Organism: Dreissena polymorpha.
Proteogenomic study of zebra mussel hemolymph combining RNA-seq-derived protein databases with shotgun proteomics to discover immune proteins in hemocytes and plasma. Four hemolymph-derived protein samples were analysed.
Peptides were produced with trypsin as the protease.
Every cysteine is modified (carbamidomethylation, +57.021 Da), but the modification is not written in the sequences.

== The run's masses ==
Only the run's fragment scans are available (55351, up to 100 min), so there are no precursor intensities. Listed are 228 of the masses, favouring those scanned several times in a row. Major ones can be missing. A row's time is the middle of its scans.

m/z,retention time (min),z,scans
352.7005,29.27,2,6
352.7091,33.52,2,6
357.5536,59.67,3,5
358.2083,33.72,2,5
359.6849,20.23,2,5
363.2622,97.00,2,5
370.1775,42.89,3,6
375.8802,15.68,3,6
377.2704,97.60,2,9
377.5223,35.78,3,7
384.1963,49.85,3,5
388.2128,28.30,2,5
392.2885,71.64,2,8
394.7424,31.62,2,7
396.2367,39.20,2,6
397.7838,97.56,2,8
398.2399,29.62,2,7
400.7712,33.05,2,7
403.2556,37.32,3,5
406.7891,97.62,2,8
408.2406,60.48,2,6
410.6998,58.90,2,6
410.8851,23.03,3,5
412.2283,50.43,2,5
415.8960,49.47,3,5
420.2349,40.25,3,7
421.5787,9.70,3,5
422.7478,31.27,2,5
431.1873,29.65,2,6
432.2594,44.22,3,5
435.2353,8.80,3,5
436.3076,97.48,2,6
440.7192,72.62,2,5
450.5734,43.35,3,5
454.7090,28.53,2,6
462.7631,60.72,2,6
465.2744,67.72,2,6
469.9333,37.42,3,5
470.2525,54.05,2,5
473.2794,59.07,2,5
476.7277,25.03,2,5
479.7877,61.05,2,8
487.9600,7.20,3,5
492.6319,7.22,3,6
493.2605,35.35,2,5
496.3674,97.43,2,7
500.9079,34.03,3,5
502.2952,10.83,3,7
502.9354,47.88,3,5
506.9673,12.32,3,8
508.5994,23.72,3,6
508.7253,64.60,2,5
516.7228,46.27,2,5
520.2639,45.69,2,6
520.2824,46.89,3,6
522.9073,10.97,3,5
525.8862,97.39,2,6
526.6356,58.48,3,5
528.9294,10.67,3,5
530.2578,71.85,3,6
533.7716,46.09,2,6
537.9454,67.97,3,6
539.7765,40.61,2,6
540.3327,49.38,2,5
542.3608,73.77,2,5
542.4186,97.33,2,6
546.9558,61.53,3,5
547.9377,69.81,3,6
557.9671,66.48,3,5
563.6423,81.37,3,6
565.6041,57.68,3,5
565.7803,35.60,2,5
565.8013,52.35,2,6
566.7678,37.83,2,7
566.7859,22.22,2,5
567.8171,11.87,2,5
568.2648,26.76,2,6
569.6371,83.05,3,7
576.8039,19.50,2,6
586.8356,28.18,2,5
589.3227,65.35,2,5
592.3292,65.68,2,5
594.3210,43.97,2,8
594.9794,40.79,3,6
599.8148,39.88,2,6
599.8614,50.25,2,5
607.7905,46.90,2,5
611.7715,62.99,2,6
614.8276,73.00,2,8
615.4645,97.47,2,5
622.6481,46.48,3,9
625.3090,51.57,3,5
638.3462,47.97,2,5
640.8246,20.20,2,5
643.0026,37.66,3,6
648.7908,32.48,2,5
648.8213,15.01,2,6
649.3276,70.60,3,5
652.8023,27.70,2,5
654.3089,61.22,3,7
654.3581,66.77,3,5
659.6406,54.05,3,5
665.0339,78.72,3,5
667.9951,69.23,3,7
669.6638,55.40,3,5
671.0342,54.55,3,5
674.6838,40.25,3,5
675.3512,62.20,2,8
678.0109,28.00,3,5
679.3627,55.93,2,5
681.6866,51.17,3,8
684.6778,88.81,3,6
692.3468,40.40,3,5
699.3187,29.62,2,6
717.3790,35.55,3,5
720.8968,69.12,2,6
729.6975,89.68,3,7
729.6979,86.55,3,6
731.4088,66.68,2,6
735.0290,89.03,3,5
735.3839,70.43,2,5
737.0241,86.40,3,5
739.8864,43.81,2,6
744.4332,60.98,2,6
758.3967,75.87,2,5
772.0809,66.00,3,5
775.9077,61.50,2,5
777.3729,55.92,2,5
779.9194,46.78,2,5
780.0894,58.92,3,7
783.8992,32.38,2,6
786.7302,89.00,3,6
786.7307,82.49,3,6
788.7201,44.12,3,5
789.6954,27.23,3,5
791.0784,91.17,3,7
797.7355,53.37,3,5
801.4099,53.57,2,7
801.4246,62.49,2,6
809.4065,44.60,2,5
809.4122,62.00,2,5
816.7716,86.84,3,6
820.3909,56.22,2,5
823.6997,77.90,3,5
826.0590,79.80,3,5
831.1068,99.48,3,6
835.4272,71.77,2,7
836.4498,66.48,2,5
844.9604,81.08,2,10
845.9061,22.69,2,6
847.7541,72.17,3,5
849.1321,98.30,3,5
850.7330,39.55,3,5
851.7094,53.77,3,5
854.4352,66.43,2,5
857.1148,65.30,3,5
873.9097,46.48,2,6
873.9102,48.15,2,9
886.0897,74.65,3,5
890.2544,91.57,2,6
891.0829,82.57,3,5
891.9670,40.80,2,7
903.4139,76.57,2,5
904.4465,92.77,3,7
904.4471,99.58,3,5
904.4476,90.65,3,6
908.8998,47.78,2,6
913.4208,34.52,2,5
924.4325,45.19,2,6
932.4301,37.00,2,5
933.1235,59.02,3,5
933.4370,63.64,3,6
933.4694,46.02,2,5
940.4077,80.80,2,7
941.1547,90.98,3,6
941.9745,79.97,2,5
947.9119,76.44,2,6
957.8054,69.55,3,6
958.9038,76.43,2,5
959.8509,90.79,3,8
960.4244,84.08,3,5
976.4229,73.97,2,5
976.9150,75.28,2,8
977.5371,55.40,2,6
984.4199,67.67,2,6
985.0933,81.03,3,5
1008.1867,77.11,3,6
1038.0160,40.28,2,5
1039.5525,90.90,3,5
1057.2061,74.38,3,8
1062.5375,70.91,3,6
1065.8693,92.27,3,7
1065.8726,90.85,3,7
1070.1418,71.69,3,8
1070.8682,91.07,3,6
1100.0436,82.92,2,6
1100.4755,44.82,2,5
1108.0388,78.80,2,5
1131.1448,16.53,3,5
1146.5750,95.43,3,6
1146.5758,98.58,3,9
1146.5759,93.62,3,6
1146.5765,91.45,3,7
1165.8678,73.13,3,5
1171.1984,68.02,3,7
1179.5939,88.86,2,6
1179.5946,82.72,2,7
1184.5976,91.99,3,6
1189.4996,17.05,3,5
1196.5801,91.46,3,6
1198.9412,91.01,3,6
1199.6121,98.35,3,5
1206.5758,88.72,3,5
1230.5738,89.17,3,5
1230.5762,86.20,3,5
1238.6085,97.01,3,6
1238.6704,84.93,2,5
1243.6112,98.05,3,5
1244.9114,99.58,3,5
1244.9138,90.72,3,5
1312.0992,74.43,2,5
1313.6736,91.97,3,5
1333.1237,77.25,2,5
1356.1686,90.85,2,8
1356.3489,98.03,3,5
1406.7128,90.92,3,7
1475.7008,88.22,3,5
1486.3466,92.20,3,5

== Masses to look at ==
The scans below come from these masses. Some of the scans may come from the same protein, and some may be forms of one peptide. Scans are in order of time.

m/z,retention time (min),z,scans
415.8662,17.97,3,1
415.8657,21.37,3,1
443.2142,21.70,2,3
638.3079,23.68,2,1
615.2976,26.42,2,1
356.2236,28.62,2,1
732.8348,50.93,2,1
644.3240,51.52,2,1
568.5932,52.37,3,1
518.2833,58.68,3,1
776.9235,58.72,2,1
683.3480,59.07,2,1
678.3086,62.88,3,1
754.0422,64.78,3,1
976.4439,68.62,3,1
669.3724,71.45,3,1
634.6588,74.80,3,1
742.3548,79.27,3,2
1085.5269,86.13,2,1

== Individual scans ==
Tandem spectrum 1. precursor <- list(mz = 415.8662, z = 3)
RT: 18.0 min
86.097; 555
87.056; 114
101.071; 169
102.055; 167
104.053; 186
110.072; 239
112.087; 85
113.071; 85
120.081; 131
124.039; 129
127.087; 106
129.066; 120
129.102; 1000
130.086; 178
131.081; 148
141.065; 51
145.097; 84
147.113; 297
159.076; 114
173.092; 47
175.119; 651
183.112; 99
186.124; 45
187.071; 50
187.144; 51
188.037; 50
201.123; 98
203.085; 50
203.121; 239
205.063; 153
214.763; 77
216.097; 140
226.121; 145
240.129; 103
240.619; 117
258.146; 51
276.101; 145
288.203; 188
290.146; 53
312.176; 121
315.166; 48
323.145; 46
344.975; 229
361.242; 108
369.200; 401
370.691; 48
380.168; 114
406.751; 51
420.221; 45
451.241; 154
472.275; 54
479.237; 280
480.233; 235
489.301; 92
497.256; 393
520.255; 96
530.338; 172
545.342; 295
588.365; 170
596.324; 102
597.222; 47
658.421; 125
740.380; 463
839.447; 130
Fragment ions: y1 +R = 175.12, y2 +H = 312.18, y3 +G = 369.20, y4 +Q = 497.26, y5 +V = 596.32, y7 +GS = 740.38, y7++ = 370.69, y8 +V = 839.45, b2 +AG = 129.07, b3 +M[Oxidation] = 276.10, y4-NH3 = 480.23, y4-NH3++ = 240.62, a2 = 101.07, internal SVQ = 315.17, internal QGH = 323.15, imm(M) = 104.05, imm(H) = 110.07, imm(R-NH3) = 112.09
Plausible peptides:
1. AGM[Oxidation]MVGSVQGHR, 0.90
2. AGMM[Oxidation]VGSVQGHR, 0.05
The fragments leave the site open.

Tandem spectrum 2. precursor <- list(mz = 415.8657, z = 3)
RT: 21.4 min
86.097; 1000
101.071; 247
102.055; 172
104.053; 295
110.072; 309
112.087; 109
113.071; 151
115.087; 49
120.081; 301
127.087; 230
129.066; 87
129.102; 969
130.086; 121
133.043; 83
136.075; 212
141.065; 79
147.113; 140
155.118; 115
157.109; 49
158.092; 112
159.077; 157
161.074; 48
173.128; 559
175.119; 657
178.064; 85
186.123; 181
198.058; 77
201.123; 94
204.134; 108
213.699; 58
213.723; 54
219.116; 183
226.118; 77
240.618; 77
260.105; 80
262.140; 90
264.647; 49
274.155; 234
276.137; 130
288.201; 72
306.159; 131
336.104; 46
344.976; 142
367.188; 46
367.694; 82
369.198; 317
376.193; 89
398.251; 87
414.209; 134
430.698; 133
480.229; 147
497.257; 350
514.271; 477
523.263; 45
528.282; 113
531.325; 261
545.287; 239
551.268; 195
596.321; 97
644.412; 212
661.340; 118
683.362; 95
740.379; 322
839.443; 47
Same precursor as scan 1, but 3 min later. A modification may sit on another residue here, which would move the fragments between the two sites. Recurring here: scan 1's b2, y1, y3, y4, y5, y7 and y8.
Fragment ions: y1 +R = 175.12, y3 +GH = 369.20, y4 +Q = 497.26, y5 +V = 596.32, y6 +S = 683.36, y7 +G = 740.38, y8 +V = 839.44, b2 +AG = 129.07, b3 +M = 260.11, y1-H2O = 157.11, y1-NH3 = 158.09, y4-NH3 = 480.23, y4-NH3++ = 240.62, a2 = 101.07, internal GMM[Oxidation] = 336.10, imm(M) = 104.05, imm(H) = 110.07, imm(R-NH3) = 112.09
Plausible peptides:
1. AGMM[Oxidation]VGSVQGHR, 0.90
2. AGM[Oxidation]MVGSVQGHR, 0.05
The fragments leave the site open.

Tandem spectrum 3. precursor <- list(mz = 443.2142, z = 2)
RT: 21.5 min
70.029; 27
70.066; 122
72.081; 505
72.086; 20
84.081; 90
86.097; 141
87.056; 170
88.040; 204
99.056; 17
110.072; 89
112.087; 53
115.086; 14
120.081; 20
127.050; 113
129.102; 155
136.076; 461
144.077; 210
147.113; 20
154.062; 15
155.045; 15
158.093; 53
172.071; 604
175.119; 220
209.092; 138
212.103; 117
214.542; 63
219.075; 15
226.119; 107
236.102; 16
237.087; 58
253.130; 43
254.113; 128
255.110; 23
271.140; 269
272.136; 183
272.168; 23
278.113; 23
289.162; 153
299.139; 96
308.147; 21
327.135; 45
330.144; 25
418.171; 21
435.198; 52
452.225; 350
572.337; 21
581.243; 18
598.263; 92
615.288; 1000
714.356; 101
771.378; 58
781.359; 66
Fragment ions: y1 +R = 175.12, y2 +N = 289.16, y3 +Y = 452.23, y4 +Y = 615.29, y4++ = 308.15, y5 +V = 714.36, y6 +G = 771.38, b2 +NG = 172.07, b3 +V = 271.14, y1-NH3 = 158.09, y2-NH3 = 272.14, y3-NH3 = 435.20, y4-NH3 = 598.26, b2-H2O = 154.06, b2-NH3 = 155.05, b3-H2O = 253.13, b3-NH3 = 254.11, a1 = 87.06, a2 = 144.08, internal YN = 278.11, internal YY-CO = 299.14, internal YY = 327.14, imm(V) = 72.08, imm(R-NH3) = 112.09, imm(Y) = 136.08
Plausible peptides:
1. NGVYYNR, 0.99

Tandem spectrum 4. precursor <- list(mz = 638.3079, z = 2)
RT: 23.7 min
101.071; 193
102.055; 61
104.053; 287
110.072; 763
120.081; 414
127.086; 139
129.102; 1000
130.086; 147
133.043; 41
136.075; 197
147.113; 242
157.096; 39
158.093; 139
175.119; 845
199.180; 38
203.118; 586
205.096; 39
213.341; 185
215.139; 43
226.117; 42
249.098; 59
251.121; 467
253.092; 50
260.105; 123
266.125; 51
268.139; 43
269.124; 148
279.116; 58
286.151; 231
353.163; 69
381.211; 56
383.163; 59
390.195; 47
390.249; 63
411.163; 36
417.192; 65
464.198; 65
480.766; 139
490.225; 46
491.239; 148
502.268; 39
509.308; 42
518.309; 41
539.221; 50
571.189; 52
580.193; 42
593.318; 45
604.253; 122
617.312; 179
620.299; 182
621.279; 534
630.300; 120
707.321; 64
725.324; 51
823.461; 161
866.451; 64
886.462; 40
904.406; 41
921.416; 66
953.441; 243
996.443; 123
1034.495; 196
Fragment ions: none made
Plausible peptides: no confident match

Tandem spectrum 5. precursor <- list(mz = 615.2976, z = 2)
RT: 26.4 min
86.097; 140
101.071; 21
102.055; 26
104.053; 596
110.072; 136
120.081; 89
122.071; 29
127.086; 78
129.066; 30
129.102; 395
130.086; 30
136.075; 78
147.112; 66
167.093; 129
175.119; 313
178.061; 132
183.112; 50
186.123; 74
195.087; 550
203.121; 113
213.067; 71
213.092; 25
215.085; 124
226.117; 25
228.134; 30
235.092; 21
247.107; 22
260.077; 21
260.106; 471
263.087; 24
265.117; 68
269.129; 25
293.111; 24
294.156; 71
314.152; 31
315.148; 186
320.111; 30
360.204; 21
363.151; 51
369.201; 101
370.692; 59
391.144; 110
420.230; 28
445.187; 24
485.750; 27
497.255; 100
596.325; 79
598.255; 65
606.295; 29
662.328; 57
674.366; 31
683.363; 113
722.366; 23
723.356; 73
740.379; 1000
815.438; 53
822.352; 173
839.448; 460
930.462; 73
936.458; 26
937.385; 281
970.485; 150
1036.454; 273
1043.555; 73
Against scan 2, this peptide measures about 15.99 Da lighter. The peaks in common include that scan's b3, y1, y3, y4, y5, y6, y7 and y8.
Fragment ions: y1 +R = 175.12, y3 +GH = 369.20, y4 +Q = 497.26, y5 +V = 596.33, y6 +S = 683.36, y7 +G = 740.38, y7++ = 370.69, y8 +V = 839.45, y8++ = 420.23, y9 +M = 970.49, y9++ = 485.75, b2 +AG = 129.07, b3 +M = 260.11, b4 +M = 391.14, y7-H2O = 722.37, y7-NH3 = 723.36, a2 = 101.07, a4 = 363.15, precursor-H2O++ = 606.30, internal VQ = 228.13, internal MM-CO = 235.09, internal MM = 263.09, internal GMM = 320.11, imm(M) = 104.05, imm(H) = 110.07
Plausible peptides:
1. AGMMVGSVQGHR, 0.99
Apparently also in the isolation window: GHVDCGMGLER, charge 2, m/z 615.77; its peaks: b2 = 195.09, b3 = 294.16, y6 = 662.33, y8 = 937.39, y9 = 1036.45

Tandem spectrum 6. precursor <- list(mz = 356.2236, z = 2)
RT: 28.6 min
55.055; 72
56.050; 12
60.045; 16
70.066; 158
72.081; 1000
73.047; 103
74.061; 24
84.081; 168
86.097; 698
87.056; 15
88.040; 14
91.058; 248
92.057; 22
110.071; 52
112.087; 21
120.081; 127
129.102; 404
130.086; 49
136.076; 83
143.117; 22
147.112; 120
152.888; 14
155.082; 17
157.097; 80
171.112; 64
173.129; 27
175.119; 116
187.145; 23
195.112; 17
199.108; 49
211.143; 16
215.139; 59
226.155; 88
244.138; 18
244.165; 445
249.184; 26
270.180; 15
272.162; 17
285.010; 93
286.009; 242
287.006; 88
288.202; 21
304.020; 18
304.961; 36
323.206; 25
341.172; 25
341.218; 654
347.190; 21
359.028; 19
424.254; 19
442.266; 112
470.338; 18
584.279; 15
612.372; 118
Fragment ions: y1 +K = 147.11, y2 +P = 244.17, y3 +P = 341.22, y4 +T = 442.27, y6 +GI = 612.37, b2 +VG = 157.10, b3 +I = 270.18, y1-NH3 = 130.09, y2-H2O = 226.16, y3-H2O = 323.21, y4-H2O = 424.25, a2 = 129.10, internal GI-CO = 143.12, internal GI = 171.11, internal IT-CO = 187.15, internal PP = 195.11, internal TP = 199.11, internal IT = 215.14, internal GIT = 272.16, imm(P) = 70.07, imm(V) = 72.08, imm(T) = 74.06, imm(K-NH3) = 84.08, imm(L/I) = 86.10
Plausible peptides:
1. VGITPPK, 0.99

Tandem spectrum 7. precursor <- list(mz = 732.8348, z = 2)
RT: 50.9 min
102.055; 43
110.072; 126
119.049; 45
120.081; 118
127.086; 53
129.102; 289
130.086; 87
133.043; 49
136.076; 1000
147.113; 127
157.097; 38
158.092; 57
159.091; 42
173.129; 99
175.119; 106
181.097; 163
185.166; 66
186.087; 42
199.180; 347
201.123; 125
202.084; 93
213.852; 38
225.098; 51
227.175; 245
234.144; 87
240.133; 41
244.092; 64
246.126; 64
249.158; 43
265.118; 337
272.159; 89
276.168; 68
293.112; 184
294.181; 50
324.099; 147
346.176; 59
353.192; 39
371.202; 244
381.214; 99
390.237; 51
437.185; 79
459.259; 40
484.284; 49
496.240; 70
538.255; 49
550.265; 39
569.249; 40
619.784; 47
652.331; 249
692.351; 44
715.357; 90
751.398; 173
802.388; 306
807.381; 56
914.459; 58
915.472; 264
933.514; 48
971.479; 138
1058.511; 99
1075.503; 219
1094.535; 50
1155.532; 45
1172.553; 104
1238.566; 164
Fragment ions: y1 +K = 147.11, y2 +F = 294.18, y3 +S = 381.21, y4 +D = 496.24, y6 +GV = 652.33, y7 +V = 751.40, y8 +Y = 914.46, y9 +G = 971.48, y10 +S = 1058.51, y11 +N = 1172.55, b2 +YE = 293.11, y1-H2O = 129.10, y1-NH3 = 130.09, y2-H2O = 276.17, y11-NH3 = 1155.53, a2 = 265.12, imm(E) = 102.06, imm(F) = 120.08, imm(Y) = 136.08
Plausible peptides:
1. YENSGYVGVDSFK, 0.99
Apparently also in the isolation window: LLYCISCAIHSK, charge 2, m/z 732.87; its peaks: b2 = 227.18, y2 = 234.14, y3 = 371.20, b3 = 390.24, y4 = 484.28, b4 = 550.27, y6 = 715.36, y7 = 802.39, y8 = 915.47, y9 = 1075.50, b9 = 1094.54, y10 = 1238.57

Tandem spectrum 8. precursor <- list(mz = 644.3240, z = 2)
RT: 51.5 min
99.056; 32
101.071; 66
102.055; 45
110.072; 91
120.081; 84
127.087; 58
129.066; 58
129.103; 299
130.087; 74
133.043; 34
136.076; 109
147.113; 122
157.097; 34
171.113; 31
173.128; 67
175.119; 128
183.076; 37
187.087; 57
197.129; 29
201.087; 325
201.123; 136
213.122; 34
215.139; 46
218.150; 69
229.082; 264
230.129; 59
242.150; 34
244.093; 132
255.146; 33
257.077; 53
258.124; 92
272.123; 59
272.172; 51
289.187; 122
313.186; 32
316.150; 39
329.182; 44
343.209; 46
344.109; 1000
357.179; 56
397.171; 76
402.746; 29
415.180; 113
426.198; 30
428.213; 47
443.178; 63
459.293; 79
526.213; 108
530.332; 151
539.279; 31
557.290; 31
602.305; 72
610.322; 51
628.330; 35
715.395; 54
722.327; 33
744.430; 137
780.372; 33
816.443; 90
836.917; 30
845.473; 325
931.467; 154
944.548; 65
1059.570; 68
Fragment ions: y1 +R = 175.12, y2 +P = 272.17, y3 +A = 343.21, y5 +CV = 602.31, y6 +L = 715.40, y7 +T = 816.44, y8 +D = 931.47, b2 +GA = 129.07, b3 +D = 244.09, b4 +I = 357.18, y2-NH3 = 255.15, a2 = 101.07, a4 = 329.18, imm(C(cam)) = 133.04
Plausible peptides:
1. GADIDTLCVAPR, 0.99

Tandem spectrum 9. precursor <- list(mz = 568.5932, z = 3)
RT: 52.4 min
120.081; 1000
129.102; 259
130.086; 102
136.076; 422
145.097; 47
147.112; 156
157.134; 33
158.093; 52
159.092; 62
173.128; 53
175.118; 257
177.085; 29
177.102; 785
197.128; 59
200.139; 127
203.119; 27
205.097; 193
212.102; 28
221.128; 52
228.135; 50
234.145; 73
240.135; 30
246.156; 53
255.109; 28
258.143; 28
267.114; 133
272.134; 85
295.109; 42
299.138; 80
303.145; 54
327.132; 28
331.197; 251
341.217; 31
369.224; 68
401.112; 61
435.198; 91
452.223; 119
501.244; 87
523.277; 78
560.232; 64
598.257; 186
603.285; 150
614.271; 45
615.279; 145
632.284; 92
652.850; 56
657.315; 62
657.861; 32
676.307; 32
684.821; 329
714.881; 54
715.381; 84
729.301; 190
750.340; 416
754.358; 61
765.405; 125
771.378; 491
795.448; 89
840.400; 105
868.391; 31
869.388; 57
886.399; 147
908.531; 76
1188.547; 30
Against scan 3, the neutral mass is about 818.34 Da heavier. Shared peaks include scan 3's y1, y3, y4 and y6.
Fragment ions: y1 +R = 175.12, y3 +YN = 452.22, y4 +Y = 615.28, y6 +GV = 771.38, y7 +N[Deamidated] = 886.40, y9++ +YR = 603.29, y10++ +Y = 684.82, y11++ +M = 750.34, b2 +GF = 205.10, y1-NH3 = 158.09, y2-NH3 = 272.13, y3-NH3 = 435.20, y4-NH3 = 598.26, y6-NH3 = 754.36, y7-NH3 = 869.39, y9-NH3 = 1188.55, y10-NH3++ = 676.31, a2 = 177.10, internal MY-CO = 267.11, internal MY = 295.11, internal YY-CO = 299.14, internal YY = 327.13, internal MYYR = 614.27, imm(F) = 120.08, imm(Y) = 136.08
Plausible peptides:
1. GFMYYRN[Deamidated]GVYYNR, 0.99

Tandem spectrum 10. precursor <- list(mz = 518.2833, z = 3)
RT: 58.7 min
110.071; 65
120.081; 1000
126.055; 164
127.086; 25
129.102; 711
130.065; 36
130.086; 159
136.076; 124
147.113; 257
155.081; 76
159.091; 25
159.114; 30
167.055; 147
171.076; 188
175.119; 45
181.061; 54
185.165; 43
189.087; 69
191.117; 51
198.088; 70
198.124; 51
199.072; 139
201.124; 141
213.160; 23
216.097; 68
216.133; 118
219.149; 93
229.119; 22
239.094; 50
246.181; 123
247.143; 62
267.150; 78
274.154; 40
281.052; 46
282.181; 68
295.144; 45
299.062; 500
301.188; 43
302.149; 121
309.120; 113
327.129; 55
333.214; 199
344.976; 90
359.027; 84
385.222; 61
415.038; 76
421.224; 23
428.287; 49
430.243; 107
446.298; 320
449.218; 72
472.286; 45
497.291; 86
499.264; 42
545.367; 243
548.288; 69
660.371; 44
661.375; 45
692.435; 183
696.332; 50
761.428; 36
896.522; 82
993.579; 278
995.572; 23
Fragment ions: y1 +K = 147.11, y2 +V = 246.18, y3 +S = 333.21, y4 +L = 446.30, y5 +V = 545.37, y6 +F = 692.44, y8 +GF = 896.52, y9 +P = 993.58, y9++ = 497.29, y1-H2O = 129.10, y1-NH3 = 130.09, y4-H2O = 428.29, y12-NH3++ = 660.37, b2-H2O = 199.07, b3-H2O = 327.13, b7-H2O = 696.33, a2 = 189.09, internal PG-CO = 127.09, internal PG = 155.08, internal VL-CO = 185.17, internal SQ-H2O = 198.09, internal SK-H2O = 198.12, internal LS = 201.12, internal VL = 213.16, internal SQ = 216.10, internal SK = 216.13, internal FV-CO = 219.15, internal FV = 247.14, internal FF-CO = 267.15, internal FF = 295.14, internal PGF = 302.15, internal KPGF = 430.24, internal PGFF = 449.22, internal PGFFV = 548.29, internal PGFFVL = 661.38, imm(F) = 120.08
Plausible peptides:
1. ESQSKPGFFVLSVK, 0.99

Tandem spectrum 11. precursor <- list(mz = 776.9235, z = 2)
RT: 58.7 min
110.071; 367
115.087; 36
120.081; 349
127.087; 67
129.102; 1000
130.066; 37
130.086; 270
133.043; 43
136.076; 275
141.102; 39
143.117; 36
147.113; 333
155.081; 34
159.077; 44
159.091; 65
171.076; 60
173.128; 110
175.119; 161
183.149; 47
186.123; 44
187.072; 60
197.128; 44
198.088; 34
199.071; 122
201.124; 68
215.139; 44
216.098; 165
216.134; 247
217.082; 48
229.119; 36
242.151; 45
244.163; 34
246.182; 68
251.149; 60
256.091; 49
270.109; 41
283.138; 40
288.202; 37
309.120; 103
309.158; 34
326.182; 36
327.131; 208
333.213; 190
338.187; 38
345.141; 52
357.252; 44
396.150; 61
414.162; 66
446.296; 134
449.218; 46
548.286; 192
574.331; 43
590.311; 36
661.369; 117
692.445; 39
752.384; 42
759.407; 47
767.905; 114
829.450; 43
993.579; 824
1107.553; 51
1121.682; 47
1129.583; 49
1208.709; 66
The same neutral mass as scan 10, at another charge and at about the same time. Recurring here: scan 10's y1, y2, y3, y4, y6 and y9.
Fragment ions: y1 +K = 147.11, y2 +V = 246.18, y3 +S = 333.21, y4 +L = 446.30, y6 +FV = 692.45, y9 +PGF = 993.58, y10 +K = 1121.68, y11 +S = 1208.71, b2 +ES = 217.08, b3 +Q = 345.14, b10 = 1107.55, y1-H2O = 129.10, y1-NH3 = 130.09, b2-H2O = 199.07, b3-H2O = 327.13, b4-H2O = 414.16, internal PG-CO = 127.09, internal PG = 155.08, internal LS-CO = 173.13, internal SQ-H2O = 198.09, internal LS = 201.12, internal SQ = 216.10, internal SK = 216.13, internal PGFF = 449.22, internal PGFFV = 548.29, internal PGFFVL = 661.37, imm(F) = 120.08
Plausible peptides:
1. ESQSKPGFFVLSVK, 0.99

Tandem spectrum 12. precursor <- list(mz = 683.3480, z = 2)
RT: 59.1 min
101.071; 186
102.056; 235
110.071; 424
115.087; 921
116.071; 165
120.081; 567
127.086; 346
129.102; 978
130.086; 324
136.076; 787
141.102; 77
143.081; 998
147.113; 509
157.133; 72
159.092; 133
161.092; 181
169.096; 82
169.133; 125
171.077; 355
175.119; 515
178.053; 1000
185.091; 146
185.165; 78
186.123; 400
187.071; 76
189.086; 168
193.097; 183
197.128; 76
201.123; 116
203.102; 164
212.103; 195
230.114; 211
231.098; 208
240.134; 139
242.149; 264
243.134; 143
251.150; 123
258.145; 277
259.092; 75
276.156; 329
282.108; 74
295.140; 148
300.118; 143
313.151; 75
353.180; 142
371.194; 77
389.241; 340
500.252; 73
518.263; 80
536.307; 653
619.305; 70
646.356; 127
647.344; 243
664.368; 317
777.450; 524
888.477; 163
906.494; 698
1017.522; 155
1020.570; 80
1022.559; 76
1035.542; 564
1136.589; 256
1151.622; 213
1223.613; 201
Fragment ions: y1 +K = 147.11, y2 +E = 276.16, y3 +L = 389.24, y4 +F = 536.31, y5 +Q = 664.37, y6 +L = 777.45, y7 +E = 906.49, y8 +E = 1035.54, y9 +T = 1136.59, y10 +S = 1223.61, b2 +AA = 143.08, b3 +S = 230.11, y1-H2O = 129.10, y1-NH3 = 130.09, y2-H2O = 258.15, y5-H2O = 646.36, y5-NH3 = 647.34, y7-H2O = 888.48, y8-H2O = 1017.52, b3-H2O = 212.10, b4-H2O = 313.15, a2 = 115.09, internal ST-CO = 161.09, internal ST-H2O = 171.08, internal ST = 189.09, internal TE-CO = 203.10, internal TE = 231.10, internal LQ = 242.15, internal EL = 243.13, internal EE = 259.09, internal ELQ-H2O = 353.18, internal ELQ = 371.19, internal ELQF = 518.26, imm(Q) = 101.07, imm(E) = 102.06, imm(F) = 120.08
Plausible peptides:
1. AASTEELQFLEK, 0.99

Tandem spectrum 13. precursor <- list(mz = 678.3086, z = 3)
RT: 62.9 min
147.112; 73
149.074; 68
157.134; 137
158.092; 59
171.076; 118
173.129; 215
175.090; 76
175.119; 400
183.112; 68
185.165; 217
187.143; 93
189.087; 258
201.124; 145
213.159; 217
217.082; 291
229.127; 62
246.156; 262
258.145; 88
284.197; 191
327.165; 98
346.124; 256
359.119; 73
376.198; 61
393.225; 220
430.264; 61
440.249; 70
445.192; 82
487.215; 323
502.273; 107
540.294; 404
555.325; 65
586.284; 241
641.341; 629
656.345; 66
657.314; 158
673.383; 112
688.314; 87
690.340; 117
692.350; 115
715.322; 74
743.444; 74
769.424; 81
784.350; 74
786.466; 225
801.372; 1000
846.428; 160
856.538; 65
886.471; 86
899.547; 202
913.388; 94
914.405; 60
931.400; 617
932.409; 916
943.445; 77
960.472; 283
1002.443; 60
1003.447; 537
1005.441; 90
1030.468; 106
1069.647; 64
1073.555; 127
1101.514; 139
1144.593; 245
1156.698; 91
Fragment ions: y1 +R = 175.12, y2 +A = 246.16, y3 +F = 393.23, y4 +F = 540.29, y5 +T = 641.34, y6 +C = 801.37, y7 +M = 932.41, y8 +A = 1003.45, b2 +SE = 217.08, b3 +E = 346.12, b4 +V = 445.19, b6 +KD = 688.31, b9 +GGE = 931.40, b10 +V = 1030.47, b11 +A = 1101.51, y1-NH3 = 158.09, y2-NH3 = 229.13, y3-NH3 = 376.20, y7-H2O = 914.41, b8-H2O = 784.35, b9-H2O = 913.39, a2 = 189.09, internal DGGE = 359.12
Plausible peptides:
1. SEEVKDGGEVAMCTFFAR, 0.99

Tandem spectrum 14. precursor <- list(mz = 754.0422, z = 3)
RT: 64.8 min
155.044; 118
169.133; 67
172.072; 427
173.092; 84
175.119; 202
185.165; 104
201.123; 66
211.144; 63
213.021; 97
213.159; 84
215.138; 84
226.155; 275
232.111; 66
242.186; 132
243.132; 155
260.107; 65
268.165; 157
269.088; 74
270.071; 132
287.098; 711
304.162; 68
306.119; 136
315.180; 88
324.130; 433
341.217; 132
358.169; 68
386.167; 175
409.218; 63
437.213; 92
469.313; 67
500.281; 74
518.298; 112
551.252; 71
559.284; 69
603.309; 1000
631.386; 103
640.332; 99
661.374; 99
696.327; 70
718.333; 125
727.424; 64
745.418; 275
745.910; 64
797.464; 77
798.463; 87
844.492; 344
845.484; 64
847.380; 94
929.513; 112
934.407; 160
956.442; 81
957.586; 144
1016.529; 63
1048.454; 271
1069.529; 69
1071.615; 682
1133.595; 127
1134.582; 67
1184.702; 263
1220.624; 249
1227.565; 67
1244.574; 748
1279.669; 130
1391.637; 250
Fragment ions: y1 +R = 175.12, y2 +E = 304.16, y5 +PTT = 603.31, y6 +D = 718.33, y7 +E = 847.38, y8 +S = 934.41, y9 +N = 1048.45, y11 +PV = 1244.57, y12 +F = 1391.64, y12++ = 696.33, b2 +NG = 172.07, b3 +D = 287.10, b4 +V = 386.17, b9 = 1016.53, b2-NH3 = 155.04, b3-H2O = 269.09, b3-NH3 = 270.07, a4 = 358.17, internal VI-CO = 185.17, internal VI = 213.16, internal IE-CO = 215.14, internal LK = 242.19, internal IE = 243.13, internal ELKF = 518.30
Plausible peptides:
1. NGDVIELKFPVNSEDPTTER, 0.99

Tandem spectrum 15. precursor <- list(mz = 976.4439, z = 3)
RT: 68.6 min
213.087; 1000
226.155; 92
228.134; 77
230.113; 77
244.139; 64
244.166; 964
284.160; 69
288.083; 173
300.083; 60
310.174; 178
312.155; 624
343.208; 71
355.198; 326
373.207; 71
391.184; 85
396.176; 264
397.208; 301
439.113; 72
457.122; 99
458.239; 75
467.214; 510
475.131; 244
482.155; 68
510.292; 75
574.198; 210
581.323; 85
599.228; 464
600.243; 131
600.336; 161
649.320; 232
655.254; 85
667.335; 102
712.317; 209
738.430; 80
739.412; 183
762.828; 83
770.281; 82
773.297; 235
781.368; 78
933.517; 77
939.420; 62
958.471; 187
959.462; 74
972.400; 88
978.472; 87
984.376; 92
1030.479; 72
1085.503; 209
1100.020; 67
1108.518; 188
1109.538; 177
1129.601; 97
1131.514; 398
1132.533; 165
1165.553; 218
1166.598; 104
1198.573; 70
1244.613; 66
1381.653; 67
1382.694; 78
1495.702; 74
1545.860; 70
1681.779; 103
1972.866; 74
Fragment ions: y2 +PK = 244.17, y3 +E = 373.21, y5 +NI = 600.34, y9 = 1030.48, y10 +T = 1131.51, y11 +I = 1244.61, y12 +H = 1381.65, y13 +N = 1495.70, y20++ = 1108.52, b3 +DGD = 288.08, b6 +PDV = 599.23, b7 +L = 712.32, y2-H2O = 226.16, y3-H2O = 355.20, b5-H2O = 482.16, internal PDV = 312.16
Plausible peptides:
1. DGDPDVLGSDYINANHITAEDDNIEPK, 0.90

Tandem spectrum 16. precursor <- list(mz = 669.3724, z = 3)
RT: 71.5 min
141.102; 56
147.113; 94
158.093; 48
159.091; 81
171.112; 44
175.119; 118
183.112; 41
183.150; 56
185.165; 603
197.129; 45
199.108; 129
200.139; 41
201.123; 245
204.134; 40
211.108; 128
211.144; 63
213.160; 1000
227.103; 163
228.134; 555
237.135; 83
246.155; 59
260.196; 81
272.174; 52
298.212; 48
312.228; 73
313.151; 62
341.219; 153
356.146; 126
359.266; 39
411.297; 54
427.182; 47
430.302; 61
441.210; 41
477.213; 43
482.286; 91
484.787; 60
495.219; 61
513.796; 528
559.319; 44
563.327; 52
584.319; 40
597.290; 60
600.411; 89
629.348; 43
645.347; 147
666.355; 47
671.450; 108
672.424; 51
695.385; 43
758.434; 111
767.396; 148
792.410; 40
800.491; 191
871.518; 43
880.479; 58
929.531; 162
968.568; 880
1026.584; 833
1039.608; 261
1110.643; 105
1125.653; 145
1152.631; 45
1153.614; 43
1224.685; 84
Fragment ions: y1 +R = 175.12, y2 +A = 246.16, y4 +HV = 482.29, y5 +Y = 645.35, y6 +I = 758.43, y7 +I = 871.52, y8 +P = 968.57, y8++ = 484.79, y9 +A = 1039.61, y10 +A = 1110.64, y11 +N = 1224.69, b2 +VQ = 228.13, b3 +L = 341.22, b5 +WG = 584.32, y1-NH3 = 158.09, b2-NH3 = 211.11, a2 = 200.14, internal PTN = 313.15, imm(W) = 159.09
Plausible peptides:
1. VQLWGPTNAAPIIYHVAR, 0.99

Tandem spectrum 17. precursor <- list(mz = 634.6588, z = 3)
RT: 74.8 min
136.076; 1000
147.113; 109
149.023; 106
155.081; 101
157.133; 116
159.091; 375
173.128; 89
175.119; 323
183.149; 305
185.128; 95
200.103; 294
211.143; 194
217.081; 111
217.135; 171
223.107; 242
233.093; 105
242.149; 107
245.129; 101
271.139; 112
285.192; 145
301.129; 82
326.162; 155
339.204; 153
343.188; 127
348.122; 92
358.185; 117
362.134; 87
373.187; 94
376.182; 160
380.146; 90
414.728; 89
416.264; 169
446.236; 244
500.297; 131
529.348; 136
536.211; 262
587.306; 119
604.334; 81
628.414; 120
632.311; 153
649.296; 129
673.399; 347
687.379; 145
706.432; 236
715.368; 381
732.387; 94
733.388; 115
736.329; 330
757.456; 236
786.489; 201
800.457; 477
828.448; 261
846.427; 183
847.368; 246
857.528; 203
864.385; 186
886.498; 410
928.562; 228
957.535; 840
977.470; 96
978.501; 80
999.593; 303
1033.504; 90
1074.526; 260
Fragment ions: y1 +K = 147.11, y4 +GGD = 376.18, y5 +C = 536.21, y6 +L = 649.30, y7 +S = 736.33, y8 +Q = 864.39, y9 +L = 977.47, y10 +P = 1074.53, b2 +WR = 343.19, b4 +PF = 587.31, b5 +Q = 715.37, b5++ = 358.19, b6 +L = 828.45, b6++ = 414.73, y8-NH3 = 847.37, b2-NH3 = 326.16, a6 = 800.46, internal QLP = 339.20, internal PFQ = 373.19, imm(W) = 159.09
Plausible peptides:
1. WRPFQLPLQSLCGGDK, 0.99

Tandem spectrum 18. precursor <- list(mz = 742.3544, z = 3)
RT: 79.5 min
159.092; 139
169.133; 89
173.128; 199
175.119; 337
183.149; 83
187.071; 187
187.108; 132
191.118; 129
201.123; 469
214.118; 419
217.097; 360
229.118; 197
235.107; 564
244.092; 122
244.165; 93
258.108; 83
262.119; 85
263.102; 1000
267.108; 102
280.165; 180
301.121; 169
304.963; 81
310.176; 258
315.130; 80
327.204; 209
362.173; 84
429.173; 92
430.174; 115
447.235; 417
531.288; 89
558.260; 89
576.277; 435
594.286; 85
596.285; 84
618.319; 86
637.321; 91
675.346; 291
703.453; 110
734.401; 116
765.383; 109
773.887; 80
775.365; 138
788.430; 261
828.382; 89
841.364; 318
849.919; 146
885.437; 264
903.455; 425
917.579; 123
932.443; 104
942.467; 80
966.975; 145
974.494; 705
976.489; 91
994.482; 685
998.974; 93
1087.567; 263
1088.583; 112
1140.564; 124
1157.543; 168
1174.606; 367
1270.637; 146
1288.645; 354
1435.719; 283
Fragment ions: y2 +YK = 310.18, y3 +H = 447.24, y4 +E = 576.28, y5 +V = 675.35, y6 +L = 788.43, y7 +D = 903.46, y8 +A = 974.49, y9 +L = 1087.57, y10 +S = 1174.61, y11 +N = 1288.65, y12 +F = 1435.72, y17++ = 932.44, b2 +FD = 263.10, b3 +V = 362.17, y4-H2O = 558.26, y7-H2O = 885.44, y11-H2O = 1270.64, y13-NH3++ = 773.89, a2 = 235.11, internal SL-CO = 173.13, internal GE = 187.07, internal SL = 201.12, internal VGG = 214.12, internal DL = 229.12, internal GGE = 244.09, internal EQ = 258.11, internal FN = 262.12, internal EH = 267.11, internal GEQ = 315.13, internal EHY = 430.17
Plausible peptides:
1. FDVGGGEQFNSLADLVEHYK, 0.99

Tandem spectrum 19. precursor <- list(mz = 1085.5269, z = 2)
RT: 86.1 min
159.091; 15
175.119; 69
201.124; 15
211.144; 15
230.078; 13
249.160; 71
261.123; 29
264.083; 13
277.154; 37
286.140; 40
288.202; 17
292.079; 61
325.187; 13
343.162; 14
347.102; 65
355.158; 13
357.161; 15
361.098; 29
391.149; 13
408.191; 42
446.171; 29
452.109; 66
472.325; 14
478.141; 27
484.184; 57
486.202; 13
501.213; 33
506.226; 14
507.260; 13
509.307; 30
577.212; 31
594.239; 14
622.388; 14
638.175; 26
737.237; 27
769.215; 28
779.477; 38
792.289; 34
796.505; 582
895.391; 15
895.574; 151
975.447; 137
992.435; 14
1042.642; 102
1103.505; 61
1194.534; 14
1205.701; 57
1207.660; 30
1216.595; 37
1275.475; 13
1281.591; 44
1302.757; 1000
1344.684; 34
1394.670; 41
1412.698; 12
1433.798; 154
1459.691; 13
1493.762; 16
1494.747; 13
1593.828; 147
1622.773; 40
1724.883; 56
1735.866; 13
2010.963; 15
Fragment ions: y1 +R = 175.12, y2 +L = 288.20, y4 +LA = 472.33, y8 = 796.51, y9 +V = 895.57, y10 +F = 1042.64, y11 +Y = 1205.70, y12 +P = 1302.76, y13 +M = 1433.80, y14 +C = 1593.83, y15 +M = 1724.88, b3 +VGE = 286.14, b4 +C = 446.17, b5 +M = 577.21, b6 +C = 737.24, b10 = 1275.48, y8-NH3 = 779.48, internal PY = 261.12, internal CM-CO = 264.08, internal CM = 292.08, internal PGGL = 325.19, internal GEC = 347.10, internal PYF = 408.19, internal CMC = 452.11, internal GECM = 478.14, internal PYFV = 507.26, internal PGGLLA = 509.31
Plausible peptides:
1. VGECMCMPYFVPGGLLALR, 0.90
Apparently also in the isolation window: LYNDLQDGLVIFQLYDKIQPGCVNWSR, charge 3, m/z 1085.54; its peaks: b2 = 277.15, b4 = 506.23, y8 = 975.45, y9 = 1103.51, y10 = 1216.60, y11 = 1344.68, y13 = 1622.77, y14 = 1735.87

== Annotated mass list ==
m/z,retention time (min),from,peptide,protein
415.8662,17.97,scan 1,AGM[Oxidation]MVGSVQGHR (site uncertain),Cornifelin (A0A9D4CQT2)
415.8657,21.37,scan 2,AGMM[Oxidation]VGSVQGHR (site uncertain),Cornifelin (A0A9D4CQT2)
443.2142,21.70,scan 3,NGVYYNR,Peptidase C1A papain C-terminal domain-containing protein (A0A9D4FH91)
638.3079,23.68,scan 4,not assigned,-
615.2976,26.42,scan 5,AGMMVGSVQGHR,Cornifelin (A0A9D4CQT2)
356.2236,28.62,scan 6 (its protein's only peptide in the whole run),VGITPPK,ATPase AAA-type core domain-containing protein (A0A9D4L8B0) (rests on one peptide)
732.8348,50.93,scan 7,YENSGYVGVDSFK,Copine-3 (A0A9D4E171)
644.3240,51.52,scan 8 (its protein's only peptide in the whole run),GADIDTLCVAPR,polynucleotide adenylyltransferase (A0A9D4LDG8) (rests on one peptide)
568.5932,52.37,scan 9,GFMYYRN[Deamidated]GVYYNR,Peptidase C1A papain C-terminal domain-containing protein (A0A9D4FH91)
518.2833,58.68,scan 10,ESQSKPGFFVLSVK,protein-tyrosine-phosphatase (A0A9D4IZN8)
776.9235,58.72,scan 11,ESQSKPGFFVLSVK,protein-tyrosine-phosphatase (A0A9D4IZN8)
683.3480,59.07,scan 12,AASTEELQFLEK,GPI transamidase component PIG-S (A0A9D4F096)
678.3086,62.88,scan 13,SEEVKDGGEVAMCTFFAR,Copine-3 (A0A9D4E171)
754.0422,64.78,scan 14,NGDVIELKFPVNSEDPTTER,protein-tyrosine-phosphatase (A0A9D4IZN8)
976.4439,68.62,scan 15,DGDPDVLGSDYINANHITAEDDNIEPK,protein-tyrosine-phosphatase (A0A9D4IZN8)
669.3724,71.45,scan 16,VQLWGPTNAAPIIYHVAR,Copine-3 (A0A9D4E171)
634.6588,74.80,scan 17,WRPFQLPLQSLCGGDK,Copine-3 (A0A9D4E171)
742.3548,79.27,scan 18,FDVGGGEQFNSLADLVEHYK,protein-tyrosine-phosphatase (A0A9D4IZN8)
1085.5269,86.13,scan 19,VGECMCMPYFVPGGLLALR,Cornifelin (A0A9D4CQT2)

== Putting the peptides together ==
- Scans 1, 2, 5 and 19: 2 peptides of Cornifelin (DPMN_054668, A0A9D4CQT2). These scans cover residues 12-23 and 57-75 of its 115 residues.
- Scans 3 and 9: 2 peptides of Peptidase C1A papain C-terminal domain-containing protein (DPMN_152317, A0A9D4FH91). These scans cover residues 73-85 of its 146 residues.
- Scans 7, 13, 16 and 17: 4 peptides of Copine-3 (DPMN_171158, A0A9D4E171). These scans cover residues 132-149, 192-207, 260-272 and 387-404 of its 419 residues.
- Scans 10, 11, 14, 15 and 18: 4 peptides of protein-tyrosine-phosphatase (DPMN_168460, A0A9D4IZN8). These scans cover residues 46-65, 93-106, 125-144 and 244-270 of its 649 residues.